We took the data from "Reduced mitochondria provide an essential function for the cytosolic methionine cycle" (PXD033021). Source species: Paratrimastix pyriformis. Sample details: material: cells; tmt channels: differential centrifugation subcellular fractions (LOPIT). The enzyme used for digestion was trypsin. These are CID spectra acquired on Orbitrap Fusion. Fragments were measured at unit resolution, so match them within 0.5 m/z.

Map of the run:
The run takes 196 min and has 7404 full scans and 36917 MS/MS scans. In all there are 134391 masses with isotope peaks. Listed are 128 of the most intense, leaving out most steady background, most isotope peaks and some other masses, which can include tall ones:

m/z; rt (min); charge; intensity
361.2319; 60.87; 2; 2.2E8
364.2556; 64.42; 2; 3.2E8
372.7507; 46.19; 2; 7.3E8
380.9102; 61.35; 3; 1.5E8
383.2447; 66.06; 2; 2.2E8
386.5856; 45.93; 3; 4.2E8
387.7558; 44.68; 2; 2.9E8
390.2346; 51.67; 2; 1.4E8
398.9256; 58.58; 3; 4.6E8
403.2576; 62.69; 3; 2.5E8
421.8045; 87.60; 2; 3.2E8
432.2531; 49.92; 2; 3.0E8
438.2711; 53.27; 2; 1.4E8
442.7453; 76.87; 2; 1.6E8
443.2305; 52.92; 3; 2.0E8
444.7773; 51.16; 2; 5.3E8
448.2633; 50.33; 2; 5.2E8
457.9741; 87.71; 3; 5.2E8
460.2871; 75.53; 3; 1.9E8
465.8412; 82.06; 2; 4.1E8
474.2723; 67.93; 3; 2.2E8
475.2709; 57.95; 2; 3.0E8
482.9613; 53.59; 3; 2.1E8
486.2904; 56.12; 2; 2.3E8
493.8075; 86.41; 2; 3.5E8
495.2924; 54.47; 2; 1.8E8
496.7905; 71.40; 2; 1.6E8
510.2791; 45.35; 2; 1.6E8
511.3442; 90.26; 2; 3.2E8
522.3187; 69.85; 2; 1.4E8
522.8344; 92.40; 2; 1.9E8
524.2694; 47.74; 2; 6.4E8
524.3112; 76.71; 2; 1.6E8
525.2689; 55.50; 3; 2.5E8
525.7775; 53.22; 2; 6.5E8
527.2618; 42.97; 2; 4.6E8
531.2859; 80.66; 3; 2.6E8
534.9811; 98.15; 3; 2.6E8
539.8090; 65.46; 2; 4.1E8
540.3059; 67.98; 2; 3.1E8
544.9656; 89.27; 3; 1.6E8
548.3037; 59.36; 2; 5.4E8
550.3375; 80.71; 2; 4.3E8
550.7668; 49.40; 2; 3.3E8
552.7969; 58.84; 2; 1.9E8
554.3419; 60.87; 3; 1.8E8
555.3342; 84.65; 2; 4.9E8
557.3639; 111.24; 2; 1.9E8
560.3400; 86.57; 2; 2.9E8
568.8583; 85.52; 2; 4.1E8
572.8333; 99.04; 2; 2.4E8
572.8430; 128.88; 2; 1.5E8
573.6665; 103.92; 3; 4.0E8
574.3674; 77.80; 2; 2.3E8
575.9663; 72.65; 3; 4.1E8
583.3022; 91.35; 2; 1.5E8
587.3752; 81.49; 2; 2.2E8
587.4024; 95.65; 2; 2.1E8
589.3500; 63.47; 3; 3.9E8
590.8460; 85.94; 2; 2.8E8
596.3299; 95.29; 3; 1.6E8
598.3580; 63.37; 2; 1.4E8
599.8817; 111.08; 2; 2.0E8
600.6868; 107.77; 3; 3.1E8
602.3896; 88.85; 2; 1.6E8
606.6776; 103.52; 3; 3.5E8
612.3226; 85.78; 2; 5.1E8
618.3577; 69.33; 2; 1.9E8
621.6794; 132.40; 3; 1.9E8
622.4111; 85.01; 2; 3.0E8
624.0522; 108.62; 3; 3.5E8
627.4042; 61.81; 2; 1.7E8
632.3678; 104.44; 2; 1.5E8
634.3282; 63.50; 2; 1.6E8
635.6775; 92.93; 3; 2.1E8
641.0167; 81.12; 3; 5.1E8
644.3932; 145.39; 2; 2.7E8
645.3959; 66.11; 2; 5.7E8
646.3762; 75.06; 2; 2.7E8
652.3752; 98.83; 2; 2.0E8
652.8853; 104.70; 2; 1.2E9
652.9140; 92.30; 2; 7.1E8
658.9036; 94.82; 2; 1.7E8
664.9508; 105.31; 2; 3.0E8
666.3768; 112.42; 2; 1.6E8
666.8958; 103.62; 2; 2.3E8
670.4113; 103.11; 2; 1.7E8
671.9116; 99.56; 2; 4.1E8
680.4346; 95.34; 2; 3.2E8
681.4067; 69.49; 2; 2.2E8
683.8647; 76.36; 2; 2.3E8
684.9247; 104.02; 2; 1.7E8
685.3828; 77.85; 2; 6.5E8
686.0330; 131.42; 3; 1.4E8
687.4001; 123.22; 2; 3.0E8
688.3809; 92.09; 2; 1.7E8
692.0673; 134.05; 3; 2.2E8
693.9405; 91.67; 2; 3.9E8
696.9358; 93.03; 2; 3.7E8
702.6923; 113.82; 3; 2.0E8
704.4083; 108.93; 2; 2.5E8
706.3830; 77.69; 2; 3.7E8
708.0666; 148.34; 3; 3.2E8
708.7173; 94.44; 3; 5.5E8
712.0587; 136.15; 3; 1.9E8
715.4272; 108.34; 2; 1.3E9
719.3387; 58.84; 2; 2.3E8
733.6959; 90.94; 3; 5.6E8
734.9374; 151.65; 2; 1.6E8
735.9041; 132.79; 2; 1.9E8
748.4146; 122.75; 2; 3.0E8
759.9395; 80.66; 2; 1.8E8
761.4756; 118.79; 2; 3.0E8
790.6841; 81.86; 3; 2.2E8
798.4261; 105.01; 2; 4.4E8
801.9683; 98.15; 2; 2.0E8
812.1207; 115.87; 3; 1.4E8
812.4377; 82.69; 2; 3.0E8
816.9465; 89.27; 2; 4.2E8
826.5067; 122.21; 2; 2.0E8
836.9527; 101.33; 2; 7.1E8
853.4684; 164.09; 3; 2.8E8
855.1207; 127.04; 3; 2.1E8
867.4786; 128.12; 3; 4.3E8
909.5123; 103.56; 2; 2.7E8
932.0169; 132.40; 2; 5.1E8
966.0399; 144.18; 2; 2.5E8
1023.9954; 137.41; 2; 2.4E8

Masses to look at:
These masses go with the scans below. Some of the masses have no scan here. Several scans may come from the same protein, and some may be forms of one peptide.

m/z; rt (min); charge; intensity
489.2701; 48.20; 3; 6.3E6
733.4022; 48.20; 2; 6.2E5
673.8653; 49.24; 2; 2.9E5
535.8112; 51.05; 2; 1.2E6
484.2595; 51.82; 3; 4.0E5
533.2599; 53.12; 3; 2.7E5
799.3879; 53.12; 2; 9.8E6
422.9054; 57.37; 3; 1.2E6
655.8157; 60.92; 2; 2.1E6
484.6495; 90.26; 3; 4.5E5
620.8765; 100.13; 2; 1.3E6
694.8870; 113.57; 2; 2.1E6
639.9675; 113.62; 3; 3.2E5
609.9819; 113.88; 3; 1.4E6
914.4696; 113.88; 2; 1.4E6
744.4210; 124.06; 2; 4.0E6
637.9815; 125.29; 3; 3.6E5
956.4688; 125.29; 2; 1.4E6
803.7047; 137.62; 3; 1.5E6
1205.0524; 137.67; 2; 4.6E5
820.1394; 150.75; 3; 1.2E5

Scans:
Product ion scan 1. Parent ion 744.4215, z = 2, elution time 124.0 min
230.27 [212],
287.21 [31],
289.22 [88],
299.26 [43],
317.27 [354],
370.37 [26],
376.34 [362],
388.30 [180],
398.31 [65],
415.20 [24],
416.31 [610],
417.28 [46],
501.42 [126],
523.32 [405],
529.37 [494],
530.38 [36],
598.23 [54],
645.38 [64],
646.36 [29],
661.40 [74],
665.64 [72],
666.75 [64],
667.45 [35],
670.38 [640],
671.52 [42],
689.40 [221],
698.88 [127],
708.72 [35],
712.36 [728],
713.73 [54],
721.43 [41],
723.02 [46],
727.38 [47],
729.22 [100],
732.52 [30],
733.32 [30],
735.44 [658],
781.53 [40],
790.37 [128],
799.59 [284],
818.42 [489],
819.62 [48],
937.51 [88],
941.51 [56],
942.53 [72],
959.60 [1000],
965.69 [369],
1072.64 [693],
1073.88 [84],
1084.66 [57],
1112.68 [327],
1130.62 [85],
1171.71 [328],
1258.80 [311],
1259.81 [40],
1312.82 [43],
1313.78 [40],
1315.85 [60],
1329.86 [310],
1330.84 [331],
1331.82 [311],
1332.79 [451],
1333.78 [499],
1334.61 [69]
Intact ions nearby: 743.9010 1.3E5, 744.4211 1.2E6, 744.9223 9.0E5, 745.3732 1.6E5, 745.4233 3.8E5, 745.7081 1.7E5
Interpreted peaks: 959.60 [y5]; 1072.64 [y6]; 735.44 [precursor-H2O++]; 670.38 [y3]; 416.31 [b2]; 529.37 [b3]; 818.42 [b5]; 523.32 [y2]; 965.69 [b6]; 376.34 [y1]; 317.27 [b1]; 1171.71 [y7]; 1112.68 [b7]; 799.59 [y4]; 689.40 [b4]; 388.30 [a2]; 790.37 [a5]; 501.42 [a3]; 289.22 [a1]; 937.51 [a6]; 661.40 [a4]; 942.53 [y5-NH3]; 398.31 [b2-H2O]; 1084.66 [a7]; 941.51 [y5-H2O]; 417.28 [b2 iso1]; 781.53 [y4-H2O]; 530.38 [b3 iso1]
Top candidate: (+229.16)-SVIC(+57.02)EFFK(+229.16) (99%)
Source protein: Translation machinery-associated protein 46 (PAPYR_2783, A0ABQ8UT89)

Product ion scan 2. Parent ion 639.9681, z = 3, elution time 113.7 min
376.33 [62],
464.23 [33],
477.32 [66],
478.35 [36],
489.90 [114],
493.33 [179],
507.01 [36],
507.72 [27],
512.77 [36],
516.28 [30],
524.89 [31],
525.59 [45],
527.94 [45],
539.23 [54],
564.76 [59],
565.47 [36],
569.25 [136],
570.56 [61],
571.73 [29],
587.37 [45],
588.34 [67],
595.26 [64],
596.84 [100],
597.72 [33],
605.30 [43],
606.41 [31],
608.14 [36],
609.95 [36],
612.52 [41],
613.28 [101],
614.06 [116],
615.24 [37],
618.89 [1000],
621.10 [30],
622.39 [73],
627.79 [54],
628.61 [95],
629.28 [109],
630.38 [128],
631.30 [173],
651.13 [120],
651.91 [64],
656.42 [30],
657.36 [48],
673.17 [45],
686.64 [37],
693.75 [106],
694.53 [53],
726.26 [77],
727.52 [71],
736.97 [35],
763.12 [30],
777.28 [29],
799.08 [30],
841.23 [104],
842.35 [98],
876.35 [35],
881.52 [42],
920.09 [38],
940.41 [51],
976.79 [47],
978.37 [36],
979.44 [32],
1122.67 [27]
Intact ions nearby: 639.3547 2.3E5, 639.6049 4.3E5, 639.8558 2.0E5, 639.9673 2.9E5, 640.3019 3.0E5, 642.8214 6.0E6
Interpreted peaks: 630.38 [b4]; 489.90 [y8++]; 693.75 [y11-NH3++ or y11-H2O++]; 841.23 [y7]; 596.84 [b8++]; 726.26 [y6]; 595.26 [y5]; 539.23 [b7++]; 940.41 [b6]; 978.37 [y8]; 464.23 [y4]; 777.28 [b5]
Top candidate: (+229.16)-TALDM(+15.99)YHDMMAAFR (99%)
Source protein: Beta-amylase (PAPYR_7290, A0ABQ8UFY0)

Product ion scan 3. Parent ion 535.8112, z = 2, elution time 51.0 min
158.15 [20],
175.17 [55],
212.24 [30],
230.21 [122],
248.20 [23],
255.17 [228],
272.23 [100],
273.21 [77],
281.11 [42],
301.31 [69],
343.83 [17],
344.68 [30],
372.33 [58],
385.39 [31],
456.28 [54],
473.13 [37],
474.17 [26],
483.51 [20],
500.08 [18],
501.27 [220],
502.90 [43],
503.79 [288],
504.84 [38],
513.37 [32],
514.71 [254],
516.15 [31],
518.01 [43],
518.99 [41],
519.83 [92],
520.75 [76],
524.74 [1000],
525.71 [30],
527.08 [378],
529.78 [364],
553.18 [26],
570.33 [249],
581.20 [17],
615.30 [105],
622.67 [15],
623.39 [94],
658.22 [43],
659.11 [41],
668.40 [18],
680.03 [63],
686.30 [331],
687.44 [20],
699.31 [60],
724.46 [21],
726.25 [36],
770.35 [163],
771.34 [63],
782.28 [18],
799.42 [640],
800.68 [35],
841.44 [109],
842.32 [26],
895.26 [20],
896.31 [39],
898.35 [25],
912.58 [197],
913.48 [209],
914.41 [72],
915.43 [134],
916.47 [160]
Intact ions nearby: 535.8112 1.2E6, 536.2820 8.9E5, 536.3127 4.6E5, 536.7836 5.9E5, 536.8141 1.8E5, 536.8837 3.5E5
Interpreted peaks: 799.42 [b6]; 527.08 [precursor-H2O++]; 686.30 [b5]; 570.33 [y5]; 255.17 [y2-NH3]; 501.27 [b3]; 770.35 [y7]; 615.30 [b4]; 272.23 [y2]; 301.31 [b1]; 771.34 [y7 iso1]; 699.31 [y6]; 372.33 [b2]; 175.17 [y1]; 456.28 [y4]; 687.44 [b5 iso1]; 668.40 [b5-H2O]
Top candidate: (+229.16)-AAENALPR (99%)
Source protein: Beta-amylase (PAPYR_7290, A0ABQ8UFY0)

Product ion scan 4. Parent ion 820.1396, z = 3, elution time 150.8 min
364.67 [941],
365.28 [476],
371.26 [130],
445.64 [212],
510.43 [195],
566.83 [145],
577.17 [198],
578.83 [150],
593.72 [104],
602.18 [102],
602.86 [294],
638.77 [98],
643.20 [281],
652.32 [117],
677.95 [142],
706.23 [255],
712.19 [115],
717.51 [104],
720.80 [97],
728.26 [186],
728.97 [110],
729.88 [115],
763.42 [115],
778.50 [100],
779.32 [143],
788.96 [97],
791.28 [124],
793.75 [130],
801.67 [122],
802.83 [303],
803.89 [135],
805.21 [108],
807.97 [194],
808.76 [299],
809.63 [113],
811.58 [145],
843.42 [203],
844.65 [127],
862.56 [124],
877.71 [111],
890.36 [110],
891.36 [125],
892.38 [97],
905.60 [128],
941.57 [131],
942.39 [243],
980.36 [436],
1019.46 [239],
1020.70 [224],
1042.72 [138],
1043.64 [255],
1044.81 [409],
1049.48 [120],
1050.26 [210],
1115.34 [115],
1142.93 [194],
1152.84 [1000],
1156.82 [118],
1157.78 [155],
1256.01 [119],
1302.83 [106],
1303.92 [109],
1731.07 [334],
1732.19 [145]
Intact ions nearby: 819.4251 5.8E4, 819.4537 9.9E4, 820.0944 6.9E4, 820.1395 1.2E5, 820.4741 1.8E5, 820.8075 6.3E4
Interpreted peaks: 364.67 [y4++]; 1044.81 [b15++]; 1043.64 [y7]; 706.23 [b4]; 1019.46 [b7]; 843.42 [y5]; 577.17 [b3]; 578.83 [y8++]; 811.58 [y13-H2O++]; 941.57 [y15++]; 371.26 [y3]; 1049.48 [y17++]; 890.36 [b6]; 602.18 [b9++]; 720.80 [y11++]
Top candidate: (+229.16)-MTDEIAELAVLSLDK(+229.16)PVR (99%)
Source protein: DEAD-box ATP-dependent RNA helicase 28 (PAPYR_582, A0ABQ8UTZ3)

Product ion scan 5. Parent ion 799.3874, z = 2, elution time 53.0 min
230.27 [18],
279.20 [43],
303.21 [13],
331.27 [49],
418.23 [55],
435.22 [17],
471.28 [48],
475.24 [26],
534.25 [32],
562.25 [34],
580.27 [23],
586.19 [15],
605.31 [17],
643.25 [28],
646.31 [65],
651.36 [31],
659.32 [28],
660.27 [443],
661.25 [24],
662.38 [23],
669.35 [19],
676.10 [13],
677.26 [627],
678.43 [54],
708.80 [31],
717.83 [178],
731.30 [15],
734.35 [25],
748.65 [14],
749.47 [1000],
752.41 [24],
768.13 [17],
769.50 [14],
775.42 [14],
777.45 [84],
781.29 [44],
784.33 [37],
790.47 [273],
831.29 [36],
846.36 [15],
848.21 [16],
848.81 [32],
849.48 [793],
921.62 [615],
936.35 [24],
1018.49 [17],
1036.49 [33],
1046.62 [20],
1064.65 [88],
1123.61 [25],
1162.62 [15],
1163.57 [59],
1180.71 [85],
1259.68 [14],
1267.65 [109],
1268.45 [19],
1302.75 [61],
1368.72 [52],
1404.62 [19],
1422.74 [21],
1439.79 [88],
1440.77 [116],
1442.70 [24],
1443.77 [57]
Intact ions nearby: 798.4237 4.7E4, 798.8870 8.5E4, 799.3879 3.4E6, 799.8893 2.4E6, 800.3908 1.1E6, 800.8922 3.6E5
Interpreted peaks: 749.47 [y6]; 849.48 [b7]; 677.26 [b5]; 921.62 [y8]; 660.27 [b11++]; 790.47 [precursor-H2O++]; 1267.65 [y12]; 1064.65 [b9]; 1180.71 [y11]; 1302.75 [b11-NH3]; 678.43 [b5 iso1]; 331.27 [b1]; 279.20 [y2]; 831.29 [b7-H2O]; 1036.49 [y9]; 659.32 [b5-H2O]; 475.24 [b3]; 734.35 [b6]; 1123.61 [y10]; 936.35 [b8]; 1046.62 [b9-H2O]; 1268.45 [y12 iso1]; 1018.49 [y9-H2O]; 1162.62 [y11-H2O]
Top candidate: (+229.16)-TSGSDGDSQVRPY (99%)
Source protein: Choline transporter-like protein (PAPYR_9666, A0ABQ8U7T5)

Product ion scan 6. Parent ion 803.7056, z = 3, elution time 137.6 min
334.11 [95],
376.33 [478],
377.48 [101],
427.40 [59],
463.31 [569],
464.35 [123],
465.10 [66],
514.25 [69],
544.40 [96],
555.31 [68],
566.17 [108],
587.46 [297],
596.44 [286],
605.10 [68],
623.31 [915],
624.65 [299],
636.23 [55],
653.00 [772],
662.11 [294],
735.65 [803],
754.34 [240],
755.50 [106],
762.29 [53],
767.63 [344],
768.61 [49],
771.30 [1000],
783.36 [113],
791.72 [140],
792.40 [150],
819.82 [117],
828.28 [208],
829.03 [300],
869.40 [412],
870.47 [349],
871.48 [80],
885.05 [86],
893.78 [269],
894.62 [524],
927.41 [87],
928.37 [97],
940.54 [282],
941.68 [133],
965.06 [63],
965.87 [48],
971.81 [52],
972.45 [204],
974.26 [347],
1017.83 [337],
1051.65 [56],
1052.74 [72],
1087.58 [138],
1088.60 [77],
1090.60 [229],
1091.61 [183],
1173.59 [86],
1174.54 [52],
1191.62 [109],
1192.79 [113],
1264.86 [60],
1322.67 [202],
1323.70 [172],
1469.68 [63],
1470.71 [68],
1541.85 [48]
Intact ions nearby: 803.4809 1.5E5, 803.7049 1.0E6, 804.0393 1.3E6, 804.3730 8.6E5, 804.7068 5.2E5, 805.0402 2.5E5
Interpreted peaks: 771.30 [b11++]; 623.31 [y3]; 735.65 [b10++]; 653.00 [b9-H2O++]; 463.31 [y2]; 376.33 [y1]; 869.40 [y5]; 974.26 [b14++]; 1017.83 [b15++]; 587.46 [b8-H2O++]; 662.11 [b9++]; 596.44 [b8++]; 940.54 [y6]; 893.78 [b13++]; 754.34 [y4]; 1090.60 [b7]; 828.28 [b12++]; 1322.67 [b9]; 1091.61 [b7 iso1]; 1323.70 [b9 iso1]; 1087.58 [y7]; 941.68 [y6 iso1]; 464.35 [y2 iso1]; 783.36 [b4]; 1191.62 [b8]; 755.50 [y4 iso1]; 377.48 [y1 iso1]; 544.40 [y7++]; 927.41 [b6]; 1173.59 [b8-H2O]; 885.05 [b13-H2O++]; 1088.60 [y7 iso1]; 1470.71 [b10 iso1]; 1469.68 [b10]; 965.06 [b14-H2O++]; 636.23 [b3]
Top candidate: (+229.16)-QYDFSGYTMFADMC(+57.02)SK(+229.16) (99%)
Source protein: Beta-amylase (PAPYR_7290, A0ABQ8UFY0)

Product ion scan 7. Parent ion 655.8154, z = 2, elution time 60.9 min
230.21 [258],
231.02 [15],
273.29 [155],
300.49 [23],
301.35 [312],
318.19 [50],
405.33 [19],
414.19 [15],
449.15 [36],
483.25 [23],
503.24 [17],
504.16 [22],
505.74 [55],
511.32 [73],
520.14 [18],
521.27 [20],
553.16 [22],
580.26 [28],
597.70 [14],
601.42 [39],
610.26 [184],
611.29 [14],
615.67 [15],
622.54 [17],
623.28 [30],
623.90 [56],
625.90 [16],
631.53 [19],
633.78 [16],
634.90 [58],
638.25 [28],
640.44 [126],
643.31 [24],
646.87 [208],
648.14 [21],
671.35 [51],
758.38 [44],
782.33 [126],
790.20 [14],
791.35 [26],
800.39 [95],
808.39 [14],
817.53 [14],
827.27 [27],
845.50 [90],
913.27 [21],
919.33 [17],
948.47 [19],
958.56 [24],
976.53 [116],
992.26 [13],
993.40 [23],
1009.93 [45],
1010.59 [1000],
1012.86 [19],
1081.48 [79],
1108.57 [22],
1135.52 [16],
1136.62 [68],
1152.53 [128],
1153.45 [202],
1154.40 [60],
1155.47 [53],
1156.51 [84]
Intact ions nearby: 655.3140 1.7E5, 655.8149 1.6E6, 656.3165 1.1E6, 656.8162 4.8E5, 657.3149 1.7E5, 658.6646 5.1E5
Interpreted peaks: 1010.59 [y8]; 301.35 [b1]; 646.87 [precursor-H2O++]; 273.29 [a1]; 782.33 [y6-H2O]; 640.44 [y5]; 976.53 [b7]; 800.39 [y6]; 845.50 [b6]; 511.32 [b3]; 1136.62 [b8]; 505.74 [y8++]; 671.35 [b4]; 318.19 [y2-NH3]; 758.38 [b5]; 449.15 [y3-NH3]; 623.28 [y5-NH3]; 958.56 [b7-H2O]; 993.40 [y8-NH3]; 1108.57 [a8]; 553.16 [y4]
Top candidate: (+229.16)-APLC(+57.02)SSMC(+57.02)R (99%)
Source protein: Choline transporter-like protein (PAPYR_9666, A0ABQ8U7T5)

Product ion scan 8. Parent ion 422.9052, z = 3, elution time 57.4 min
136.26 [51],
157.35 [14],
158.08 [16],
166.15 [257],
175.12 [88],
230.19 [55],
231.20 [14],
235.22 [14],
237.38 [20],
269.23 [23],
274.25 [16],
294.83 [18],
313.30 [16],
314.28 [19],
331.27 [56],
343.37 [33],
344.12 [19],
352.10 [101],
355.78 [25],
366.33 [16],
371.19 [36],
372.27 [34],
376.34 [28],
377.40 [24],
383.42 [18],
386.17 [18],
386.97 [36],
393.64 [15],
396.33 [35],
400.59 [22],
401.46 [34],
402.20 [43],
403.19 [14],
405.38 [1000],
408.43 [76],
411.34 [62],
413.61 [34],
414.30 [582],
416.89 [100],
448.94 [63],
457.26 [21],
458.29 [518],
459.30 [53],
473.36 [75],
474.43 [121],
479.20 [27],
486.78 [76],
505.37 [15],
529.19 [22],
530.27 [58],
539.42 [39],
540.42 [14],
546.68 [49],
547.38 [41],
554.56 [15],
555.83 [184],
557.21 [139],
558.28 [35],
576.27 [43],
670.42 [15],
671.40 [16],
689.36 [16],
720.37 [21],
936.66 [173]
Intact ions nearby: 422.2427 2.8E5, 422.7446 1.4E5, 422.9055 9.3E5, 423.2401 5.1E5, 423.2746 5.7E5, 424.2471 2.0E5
Interpreted peaks: 405.38 [y6++]; 458.29 [b2]; 166.15 [y2++]; 936.66 [b6]; 557.21 [b3]; 352.10 [b4-H2O++ or b4-NH3++]; 416.89 [precursor-H2O+++]; 175.12 [y1]; 411.34 [b5++]; 530.27 [y4-NH3]; 331.27 [y2]; 459.30 [b2 iso1]; 547.38 [y4]; 539.42 [b3-H2O]; 558.28 [b3 iso1]; 343.37 [b1]; 355.78 [y5++]; 720.37 [b4]; 540.42 [b3-H2O iso1]
Top candidate: (+229.16)-IDVYTDRR (99%)
Source protein: Translation machinery-associated protein 46 (PAPYR_2783, A0ABQ8UT89)

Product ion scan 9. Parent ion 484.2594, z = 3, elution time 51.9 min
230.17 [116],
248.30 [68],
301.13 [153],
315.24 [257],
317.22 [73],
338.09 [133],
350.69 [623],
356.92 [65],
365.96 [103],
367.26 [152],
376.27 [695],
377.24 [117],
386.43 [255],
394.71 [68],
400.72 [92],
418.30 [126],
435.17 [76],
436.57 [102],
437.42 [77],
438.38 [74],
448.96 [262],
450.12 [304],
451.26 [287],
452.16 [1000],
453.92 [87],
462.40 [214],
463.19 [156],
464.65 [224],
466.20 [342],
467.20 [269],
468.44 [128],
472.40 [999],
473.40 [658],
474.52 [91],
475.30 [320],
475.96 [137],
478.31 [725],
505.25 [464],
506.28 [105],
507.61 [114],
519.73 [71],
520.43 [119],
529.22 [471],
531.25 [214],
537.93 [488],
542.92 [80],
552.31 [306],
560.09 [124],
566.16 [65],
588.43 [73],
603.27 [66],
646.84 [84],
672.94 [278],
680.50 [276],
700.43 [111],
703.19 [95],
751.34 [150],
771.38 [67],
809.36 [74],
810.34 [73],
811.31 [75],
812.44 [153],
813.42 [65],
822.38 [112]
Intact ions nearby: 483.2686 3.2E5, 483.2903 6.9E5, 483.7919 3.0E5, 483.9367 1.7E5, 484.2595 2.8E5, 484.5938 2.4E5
Interpreted peaks: 478.31 [precursor-H2O+++]; 376.27 [y6++]; 350.69 [b4++]; 466.20 [b2]; 552.31 [y4]; 450.12 [b6++]; 680.50 [y5]; 315.24 [b3++]; 386.43 [b5++]; 367.26 [b1]; 751.34 [y6]; 338.09 [y2]; 822.38 [y7]; 700.43 [b4]; 542.92 [y9++]; 771.38 [b5]
Top candidate: (+229.16)-HVYAAQDVYR (99%)
Source protein: DNA mismatch repair protein MutS (PAPYR_760, A0ABQ8UV48)

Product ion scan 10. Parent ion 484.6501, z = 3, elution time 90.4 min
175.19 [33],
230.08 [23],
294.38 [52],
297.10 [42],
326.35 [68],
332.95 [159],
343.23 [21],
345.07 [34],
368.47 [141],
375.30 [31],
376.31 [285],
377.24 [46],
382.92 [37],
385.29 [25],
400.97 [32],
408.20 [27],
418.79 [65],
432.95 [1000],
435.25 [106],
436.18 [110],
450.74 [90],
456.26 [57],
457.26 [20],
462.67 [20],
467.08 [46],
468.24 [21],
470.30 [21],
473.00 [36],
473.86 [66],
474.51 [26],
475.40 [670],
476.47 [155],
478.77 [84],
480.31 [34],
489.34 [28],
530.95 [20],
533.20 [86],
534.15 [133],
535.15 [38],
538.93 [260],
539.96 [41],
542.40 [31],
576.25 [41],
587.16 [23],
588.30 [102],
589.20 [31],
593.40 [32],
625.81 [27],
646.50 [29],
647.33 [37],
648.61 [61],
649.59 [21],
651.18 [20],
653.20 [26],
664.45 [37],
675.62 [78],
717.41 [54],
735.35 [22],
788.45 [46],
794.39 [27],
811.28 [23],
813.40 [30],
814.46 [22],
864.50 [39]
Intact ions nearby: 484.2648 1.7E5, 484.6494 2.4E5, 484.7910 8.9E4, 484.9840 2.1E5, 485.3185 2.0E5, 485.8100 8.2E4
Interpreted peaks: 432.95 [b6++]; 475.40 [y2]; 376.31 [y1]; 538.93 [b8++]; 332.95 [b4++]; 476.47 [y2 iso1]; 368.47 [b5++]; 588.30 [y3]; 478.77 [precursor-H2O+++]; 377.24 [y1 iso1]; 788.45 [y5]; 864.50 [b6]; 664.45 [b4]; 480.31 [b2]; 593.40 [b3]; 589.20 [y3 iso1]; 735.35 [b5]; 343.23 [b1]
Top candidate: (+229.16)-IHLAAEIVK(+229.16) (99%)
Source protein: Choline transporter-like protein (PAPYR_9666, A0ABQ8U7T5)

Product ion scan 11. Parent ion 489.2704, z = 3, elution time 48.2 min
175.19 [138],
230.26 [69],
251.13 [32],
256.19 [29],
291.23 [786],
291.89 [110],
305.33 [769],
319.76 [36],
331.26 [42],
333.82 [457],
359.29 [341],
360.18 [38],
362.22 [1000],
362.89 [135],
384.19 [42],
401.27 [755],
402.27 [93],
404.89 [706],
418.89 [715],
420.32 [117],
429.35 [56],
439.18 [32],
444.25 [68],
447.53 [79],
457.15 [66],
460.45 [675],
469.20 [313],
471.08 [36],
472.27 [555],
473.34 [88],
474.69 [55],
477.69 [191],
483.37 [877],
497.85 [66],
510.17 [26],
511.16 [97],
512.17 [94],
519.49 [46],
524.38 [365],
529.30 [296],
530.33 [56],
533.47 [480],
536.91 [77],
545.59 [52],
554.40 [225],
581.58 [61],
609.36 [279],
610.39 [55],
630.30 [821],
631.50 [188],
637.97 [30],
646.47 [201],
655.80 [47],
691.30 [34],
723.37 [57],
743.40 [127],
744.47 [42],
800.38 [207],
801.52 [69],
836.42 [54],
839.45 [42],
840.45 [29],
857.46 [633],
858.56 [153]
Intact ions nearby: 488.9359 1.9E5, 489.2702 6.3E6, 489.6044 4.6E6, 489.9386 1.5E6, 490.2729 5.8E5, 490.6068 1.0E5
Interpreted peaks: 362.22 [b5++]; 483.37 [precursor-H2O+++]; 630.30 [y5]; 305.33 [b3++]; 401.27 [y3]; 418.89 [b6++]; 460.45 [b7-H2O++]; 857.46 [y8]; 472.27 [b2]; 533.47 [b8++]; 333.82 [b4++]; 524.38 [b8-H2O++]; 359.29 [b1]; 469.20 [b7++]; 529.30 [y4]; 609.36 [b3]; 554.40 [y10++]; 800.38 [y7]; 646.47 [b10++]; 858.56 [y8 iso1]; 175.19 [y1]; 743.40 [y6]; 420.32 [y8-H2O++]; 402.27 [y3 iso1]; 473.34 [b2 iso1]; 801.52 [y7 iso1]; 444.25 [a2]; 497.85 [y9++]; 723.37 [b5]; 429.35 [y8++]; 530.33 [y4 iso1]; 610.39 [b3 iso1]; 836.42 [b6]; 331.26 [a1]; 384.19 [y3-NH3]; 839.45 [y8-H2O]; 744.47 [y6 iso1]; 360.18 [b1 iso1]
Top candidate: (+229.16)-ELHGGLTQPER (99%)
Source protein: DEAD-box ATP-dependent RNA helicase 28 (PAPYR_582, A0ABQ8UTZ3)

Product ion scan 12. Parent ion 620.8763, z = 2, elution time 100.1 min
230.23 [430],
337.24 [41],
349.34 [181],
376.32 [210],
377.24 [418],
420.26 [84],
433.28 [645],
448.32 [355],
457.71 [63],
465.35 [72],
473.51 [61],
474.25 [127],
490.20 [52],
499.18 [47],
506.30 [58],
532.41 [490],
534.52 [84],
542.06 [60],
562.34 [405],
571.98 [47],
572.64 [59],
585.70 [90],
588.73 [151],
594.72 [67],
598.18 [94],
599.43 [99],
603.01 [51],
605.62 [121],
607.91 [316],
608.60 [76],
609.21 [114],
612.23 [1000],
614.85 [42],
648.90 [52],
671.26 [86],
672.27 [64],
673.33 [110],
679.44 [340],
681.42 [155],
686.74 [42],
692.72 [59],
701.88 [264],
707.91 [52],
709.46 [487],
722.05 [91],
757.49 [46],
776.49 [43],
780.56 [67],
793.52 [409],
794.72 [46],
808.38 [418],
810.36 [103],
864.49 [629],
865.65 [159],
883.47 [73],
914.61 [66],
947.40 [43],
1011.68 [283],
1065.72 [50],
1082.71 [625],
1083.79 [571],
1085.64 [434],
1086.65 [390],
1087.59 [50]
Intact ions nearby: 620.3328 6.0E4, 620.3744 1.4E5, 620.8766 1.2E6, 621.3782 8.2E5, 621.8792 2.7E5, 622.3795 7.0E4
Interpreted peaks: 612.23 [precursor-H2O++]; 433.28 [y2]; 864.49 [y6]; 532.41 [y3]; 709.46 [b4]; 377.24 [b1]; 808.38 [b5]; 793.52 [y5]; 562.34 [b3]; 448.32 [b2]; 679.44 [y4]; 376.32 [y1]; 349.34 [a1]; 865.65 [y6 iso1]; 681.42 [a4]; 420.26 [a2]; 780.56 [a5]; 776.49 [y5-NH3]
Top candidate: (+229.16)-FANFVGK(+229.16) (99%)
Source protein: Beta-amylase (PAPYR_7290, A0ABQ8UFY0)

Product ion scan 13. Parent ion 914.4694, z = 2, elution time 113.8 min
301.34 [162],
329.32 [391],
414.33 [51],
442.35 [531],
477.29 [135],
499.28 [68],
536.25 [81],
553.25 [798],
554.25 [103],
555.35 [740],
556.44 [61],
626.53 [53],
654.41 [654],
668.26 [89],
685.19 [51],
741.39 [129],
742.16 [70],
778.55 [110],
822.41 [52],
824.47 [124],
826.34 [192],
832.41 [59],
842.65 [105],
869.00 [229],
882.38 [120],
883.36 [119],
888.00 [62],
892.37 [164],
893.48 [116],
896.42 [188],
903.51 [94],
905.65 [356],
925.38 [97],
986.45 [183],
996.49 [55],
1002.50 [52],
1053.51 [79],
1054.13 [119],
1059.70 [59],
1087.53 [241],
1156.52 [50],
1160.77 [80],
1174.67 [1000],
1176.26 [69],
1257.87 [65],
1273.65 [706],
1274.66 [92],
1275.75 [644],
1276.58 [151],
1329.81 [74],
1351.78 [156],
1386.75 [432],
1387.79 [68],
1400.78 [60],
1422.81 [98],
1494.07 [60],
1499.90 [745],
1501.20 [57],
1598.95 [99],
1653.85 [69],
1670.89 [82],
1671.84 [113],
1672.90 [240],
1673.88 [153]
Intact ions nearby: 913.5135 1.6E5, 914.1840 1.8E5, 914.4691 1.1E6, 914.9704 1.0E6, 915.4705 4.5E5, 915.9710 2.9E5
Interpreted peaks: 1174.67 [y10]; 553.25 [y4]; 1499.90 [y13]; 555.35 [b3]; 1273.65 [y11]; 654.41 [b4]; 1275.75 [b10]; 442.35 [b2]; 1386.75 [y12]; 329.32 [b1]; 905.65 [precursor-H2O++]; 1087.53 [y9]; 826.34 [y7]; 986.45 [y8]; 301.34 [a1]; 1276.58 [b10 iso1]; 741.39 [b5 or y13-H2O++]; 824.47 [b6-H2O]; 842.65 [b6]; 554.25 [y4 iso1]; 1422.81 [b11]; 1274.66 [y11 iso1]; 668.26 [y5]; 536.25 [y4-NH3]; 1160.77 [b9]; 1653.85 [b13]; 1387.79 [y12 iso1]; 1257.87 [b10-H2O]; 556.44 [b3 iso1]; 1494.07 [b12]; 1059.70 [b8]; 626.53 [a4]; 1002.50 [b7]; 414.33 [a2]; 1156.52 [y10-H2O]
Top candidate: (+229.16)-VLLVSTC(+57.02)GTDFAC(+57.02)R (99%)
Source protein: DNA mismatch repair protein MutS (PAPYR_760, A0ABQ8UV48)

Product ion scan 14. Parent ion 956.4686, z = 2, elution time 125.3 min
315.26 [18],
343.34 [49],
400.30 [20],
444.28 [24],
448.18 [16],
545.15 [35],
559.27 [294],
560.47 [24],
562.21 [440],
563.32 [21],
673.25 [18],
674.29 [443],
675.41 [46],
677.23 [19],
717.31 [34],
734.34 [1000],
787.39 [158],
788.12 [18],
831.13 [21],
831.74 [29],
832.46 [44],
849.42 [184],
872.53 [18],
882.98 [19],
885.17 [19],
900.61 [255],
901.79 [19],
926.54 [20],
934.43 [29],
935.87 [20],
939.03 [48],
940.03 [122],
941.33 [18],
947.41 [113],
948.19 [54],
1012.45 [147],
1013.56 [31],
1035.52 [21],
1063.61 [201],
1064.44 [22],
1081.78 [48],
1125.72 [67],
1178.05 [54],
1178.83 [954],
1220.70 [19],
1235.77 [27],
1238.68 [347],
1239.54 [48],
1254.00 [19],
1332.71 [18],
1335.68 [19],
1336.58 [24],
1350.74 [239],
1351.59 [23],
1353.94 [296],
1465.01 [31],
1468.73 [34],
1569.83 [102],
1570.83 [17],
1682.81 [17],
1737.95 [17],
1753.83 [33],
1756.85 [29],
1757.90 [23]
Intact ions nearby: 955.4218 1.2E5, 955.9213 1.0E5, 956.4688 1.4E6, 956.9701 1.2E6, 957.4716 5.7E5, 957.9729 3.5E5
Interpreted peaks: 734.34 [y6]; 1178.83 [b8]; 674.29 [b4]; 562.21 [y4]; 1238.68 [y10]; 1353.94 [y11]; 559.27 [b3]; 900.61 [b6]; 1350.74 [b10]; 1063.61 [b7]; 849.42 [y7]; 787.39 [b5]; 1012.45 [y8]; 947.41 [precursor-H2O++]; 1569.83 [y13]; 1125.72 [y9]; 343.34 [b1]; 1239.54 [y10 iso1]; 675.41 [b4 iso1]; 832.46 [y7-NH3]; 1468.73 [y12]; 717.31 [y6-NH3]; 1465.01 [b11]; 1013.56 [y8 iso1]; 1235.77 [b9]; 1336.58 [y11-NH3]; 444.28 [b2]; 1351.59 [b10 iso1]; 1064.44 [b7 iso1]; 1335.68 [y11-H2O]; 901.79 [b6 iso1]; 1332.71 [b10-H2O]; 1570.83 [y13 iso1]; 1737.95 [b13]
Top candidate: (+229.16)-LTDDLIYN(+0.98)GDNWSR (99%)
Source protein: Beta-amylase (PAPYR_7290, A0ABQ8UFY0)

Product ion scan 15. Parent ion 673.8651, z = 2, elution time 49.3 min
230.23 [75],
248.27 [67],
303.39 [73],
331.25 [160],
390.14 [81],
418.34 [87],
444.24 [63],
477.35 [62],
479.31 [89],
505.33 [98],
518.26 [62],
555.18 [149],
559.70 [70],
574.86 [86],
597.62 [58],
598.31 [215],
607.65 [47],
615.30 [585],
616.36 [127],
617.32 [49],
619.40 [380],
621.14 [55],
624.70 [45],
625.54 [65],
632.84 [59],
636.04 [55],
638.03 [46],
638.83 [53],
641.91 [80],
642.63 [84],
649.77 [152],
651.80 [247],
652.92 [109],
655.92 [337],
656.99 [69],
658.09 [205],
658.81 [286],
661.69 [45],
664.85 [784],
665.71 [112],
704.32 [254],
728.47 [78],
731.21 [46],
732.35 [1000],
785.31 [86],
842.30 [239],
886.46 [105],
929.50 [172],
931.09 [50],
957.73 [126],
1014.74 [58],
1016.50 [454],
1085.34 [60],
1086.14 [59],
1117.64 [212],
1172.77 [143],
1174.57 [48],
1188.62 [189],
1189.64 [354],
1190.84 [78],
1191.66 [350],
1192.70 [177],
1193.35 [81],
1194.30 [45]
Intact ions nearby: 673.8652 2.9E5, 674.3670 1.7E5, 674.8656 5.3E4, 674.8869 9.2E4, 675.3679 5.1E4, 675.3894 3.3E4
Interpreted peaks: 732.35 [b6]; 664.85 [precursor-H2O++]; 615.30 [y7]; 1016.50 [y12]; 619.40 [b5]; 598.31 [y7-NH3]; 929.50 [y11]; 331.25 [b1]; 1172.77 [b12]; 616.36 [y7 iso1]; 886.46 [b8]; 505.33 [b3]; 418.34 [b2]; 785.31 [y9]; 390.14 [y4]; 728.47 [y8]; 444.24 [y5-NH3]; 477.35 [a3]; 518.26 [y6]
Top candidate: (+229.16)-TSSGGLPGAGASR (99%)
Source protein: Iq calmodulin-binding motif family protein (PAPYR_1094, A0ABQ8UXF1)

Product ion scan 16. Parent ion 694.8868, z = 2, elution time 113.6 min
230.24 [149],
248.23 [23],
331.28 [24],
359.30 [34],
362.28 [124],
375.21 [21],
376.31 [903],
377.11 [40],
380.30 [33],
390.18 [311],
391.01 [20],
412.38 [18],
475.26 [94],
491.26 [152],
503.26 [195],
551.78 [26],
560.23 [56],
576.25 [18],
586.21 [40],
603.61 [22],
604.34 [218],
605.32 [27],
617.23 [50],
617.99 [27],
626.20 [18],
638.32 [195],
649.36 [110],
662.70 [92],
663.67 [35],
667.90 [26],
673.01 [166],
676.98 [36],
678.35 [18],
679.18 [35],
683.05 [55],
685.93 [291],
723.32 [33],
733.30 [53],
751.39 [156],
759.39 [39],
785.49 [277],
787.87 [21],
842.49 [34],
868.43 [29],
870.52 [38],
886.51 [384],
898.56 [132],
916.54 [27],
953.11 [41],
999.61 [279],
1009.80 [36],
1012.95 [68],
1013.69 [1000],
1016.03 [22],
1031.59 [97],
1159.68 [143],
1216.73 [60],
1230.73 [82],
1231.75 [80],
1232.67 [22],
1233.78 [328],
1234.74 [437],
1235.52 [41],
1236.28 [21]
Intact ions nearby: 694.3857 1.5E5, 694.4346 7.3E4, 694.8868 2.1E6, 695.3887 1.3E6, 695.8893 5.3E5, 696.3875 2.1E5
Interpreted peaks: 1013.69 [b6]; 376.31 [y1]; 886.51 [y5]; 390.18 [b1]; 685.93 [precursor-H2O++]; 999.61 [y6]; 785.49 [y4]; 604.34 [b3]; 638.32 [y3]; 503.26 [b2]; 751.39 [b4]; 491.26 [y2]; 898.56 [b5]; 362.28 [a1]; 475.26 [a2]; 377.11 [y1 iso1]; 870.52 [a5]; 359.30 [y1-NH3]; 868.43 [y5-H2O]; 605.32 [b3 iso1]; 391.01 [b1 iso1]; 576.25 [a3]
Top candidate: (+229.16)-C(+57.02)LTFFDK(+229.16) (99%)
Source protein: DEAD-box ATP-dependent RNA helicase 28 (PAPYR_582, A0ABQ8UTZ3)

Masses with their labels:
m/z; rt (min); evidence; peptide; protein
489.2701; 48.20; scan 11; (+229.16)-ELHGGLTQPER; DEAD-box ATP-dependent RNA helicase 28 (A0ABQ8UTZ3)
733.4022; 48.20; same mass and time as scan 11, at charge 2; (+229.16)-ELHGGLTQPER; DEAD-box ATP-dependent RNA helicase 28 (A0ABQ8UTZ3)
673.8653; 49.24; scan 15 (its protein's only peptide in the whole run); (+229.16)-TSSGGLPGAGASR; Iq calmodulin-binding motif family protein (A0ABQ8UXF1) (rests on one peptide)
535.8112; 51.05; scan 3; (+229.16)-AAENALPR; Beta-amylase (A0ABQ8UFY0)
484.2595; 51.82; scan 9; (+229.16)-HVYAAQDVYR; DNA mismatch repair protein MutS (A0ABQ8UV48)
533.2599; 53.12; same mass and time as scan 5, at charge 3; (+229.16)-TSGSDGDSQVRPY; Choline transporter-like protein (A0ABQ8U7T5)
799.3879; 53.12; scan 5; (+229.16)-TSGSDGDSQVRPY; Choline transporter-like protein (A0ABQ8U7T5)
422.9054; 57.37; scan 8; (+229.16)-IDVYTDRR; Translation machinery-associated protein 46 (A0ABQ8UT89)
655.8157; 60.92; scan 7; (+229.16)-APLC(+57.02)SSMC(+57.02)R; Choline transporter-like protein (A0ABQ8U7T5)
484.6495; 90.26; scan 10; (+229.16)-IHLAAEIVK(+229.16); Choline transporter-like protein (A0ABQ8U7T5)
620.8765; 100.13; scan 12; (+229.16)-FANFVGK(+229.16); Beta-amylase (A0ABQ8UFY0)
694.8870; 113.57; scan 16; (+229.16)-C(+57.02)LTFFDK(+229.16); DEAD-box ATP-dependent RNA helicase 28 (A0ABQ8UTZ3)
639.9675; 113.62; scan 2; (+229.16)-TALDM(+15.99)YHDMMAAFR; Beta-amylase (A0ABQ8UFY0)
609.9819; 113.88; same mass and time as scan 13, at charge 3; (+229.16)-VLLVSTC(+57.02)GTDFAC(+57.02)R; DNA mismatch repair protein MutS (A0ABQ8UV48)
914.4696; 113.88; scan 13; (+229.16)-VLLVSTC(+57.02)GTDFAC(+57.02)R; DNA mismatch repair protein MutS (A0ABQ8UV48)
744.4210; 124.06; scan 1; (+229.16)-SVIC(+57.02)EFFK(+229.16); Translation machinery-associated protein 46 (A0ABQ8UT89)
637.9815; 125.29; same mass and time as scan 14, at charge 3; (+229.16)-LTDDLIYN(+0.98)GDNWSR; Beta-amylase (A0ABQ8UFY0)
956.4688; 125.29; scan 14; (+229.16)-LTDDLIYN(+0.98)GDNWSR; Beta-amylase (A0ABQ8UFY0)
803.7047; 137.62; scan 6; (+229.16)-QYDFSGYTMFADMC(+57.02)SK(+229.16); Beta-amylase (A0ABQ8UFY0)
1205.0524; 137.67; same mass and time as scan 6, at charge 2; (+229.16)-QYDFSGYTMFADMC(+57.02)SK(+229.16); Beta-amylase (A0ABQ8UFY0)
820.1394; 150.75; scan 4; (+229.16)-MTDEIAELAVLSLDK(+229.16)PVR; DEAD-box ATP-dependent RNA helicase 28 (A0ABQ8UTZ3)

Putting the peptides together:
- Scans 1 and 8: 2 peptides of Translation machinery-associated protein 46 (PAPYR_2783, A0ABQ8UT89). These scans cover residues 101-108 and 133-140 of its 359 residues.
- Scans 2, 3, 6, 12 and 14: 5 peptides of Beta-amylase (PAPYR_7290, A0ABQ8UFY0). These scans cover residues 71-86, 151-164, 380-387 and 414-434 of its 438 residues.
- Scans 4, 11 and 16: 3 peptides of DEAD-box ATP-dependent RNA helicase 28 (PAPYR_582, A0ABQ8UTZ3). These scans cover residues 402-419, 479-489 and 558-564 of its 813 residues.
- Scans 5, 7 and 10: 3 peptides of Choline transporter-like protein (PAPYR_9666, A0ABQ8U7T5). These scans cover residues 309-317, 425-433 and 647-659 of its 676 residues.
- Scans 9 and 13: 2 peptides of DNA mismatch repair protein MutS (PAPYR_760, A0ABQ8UV48). These scans cover residues 143-152 and 208-221 of its 585 residues.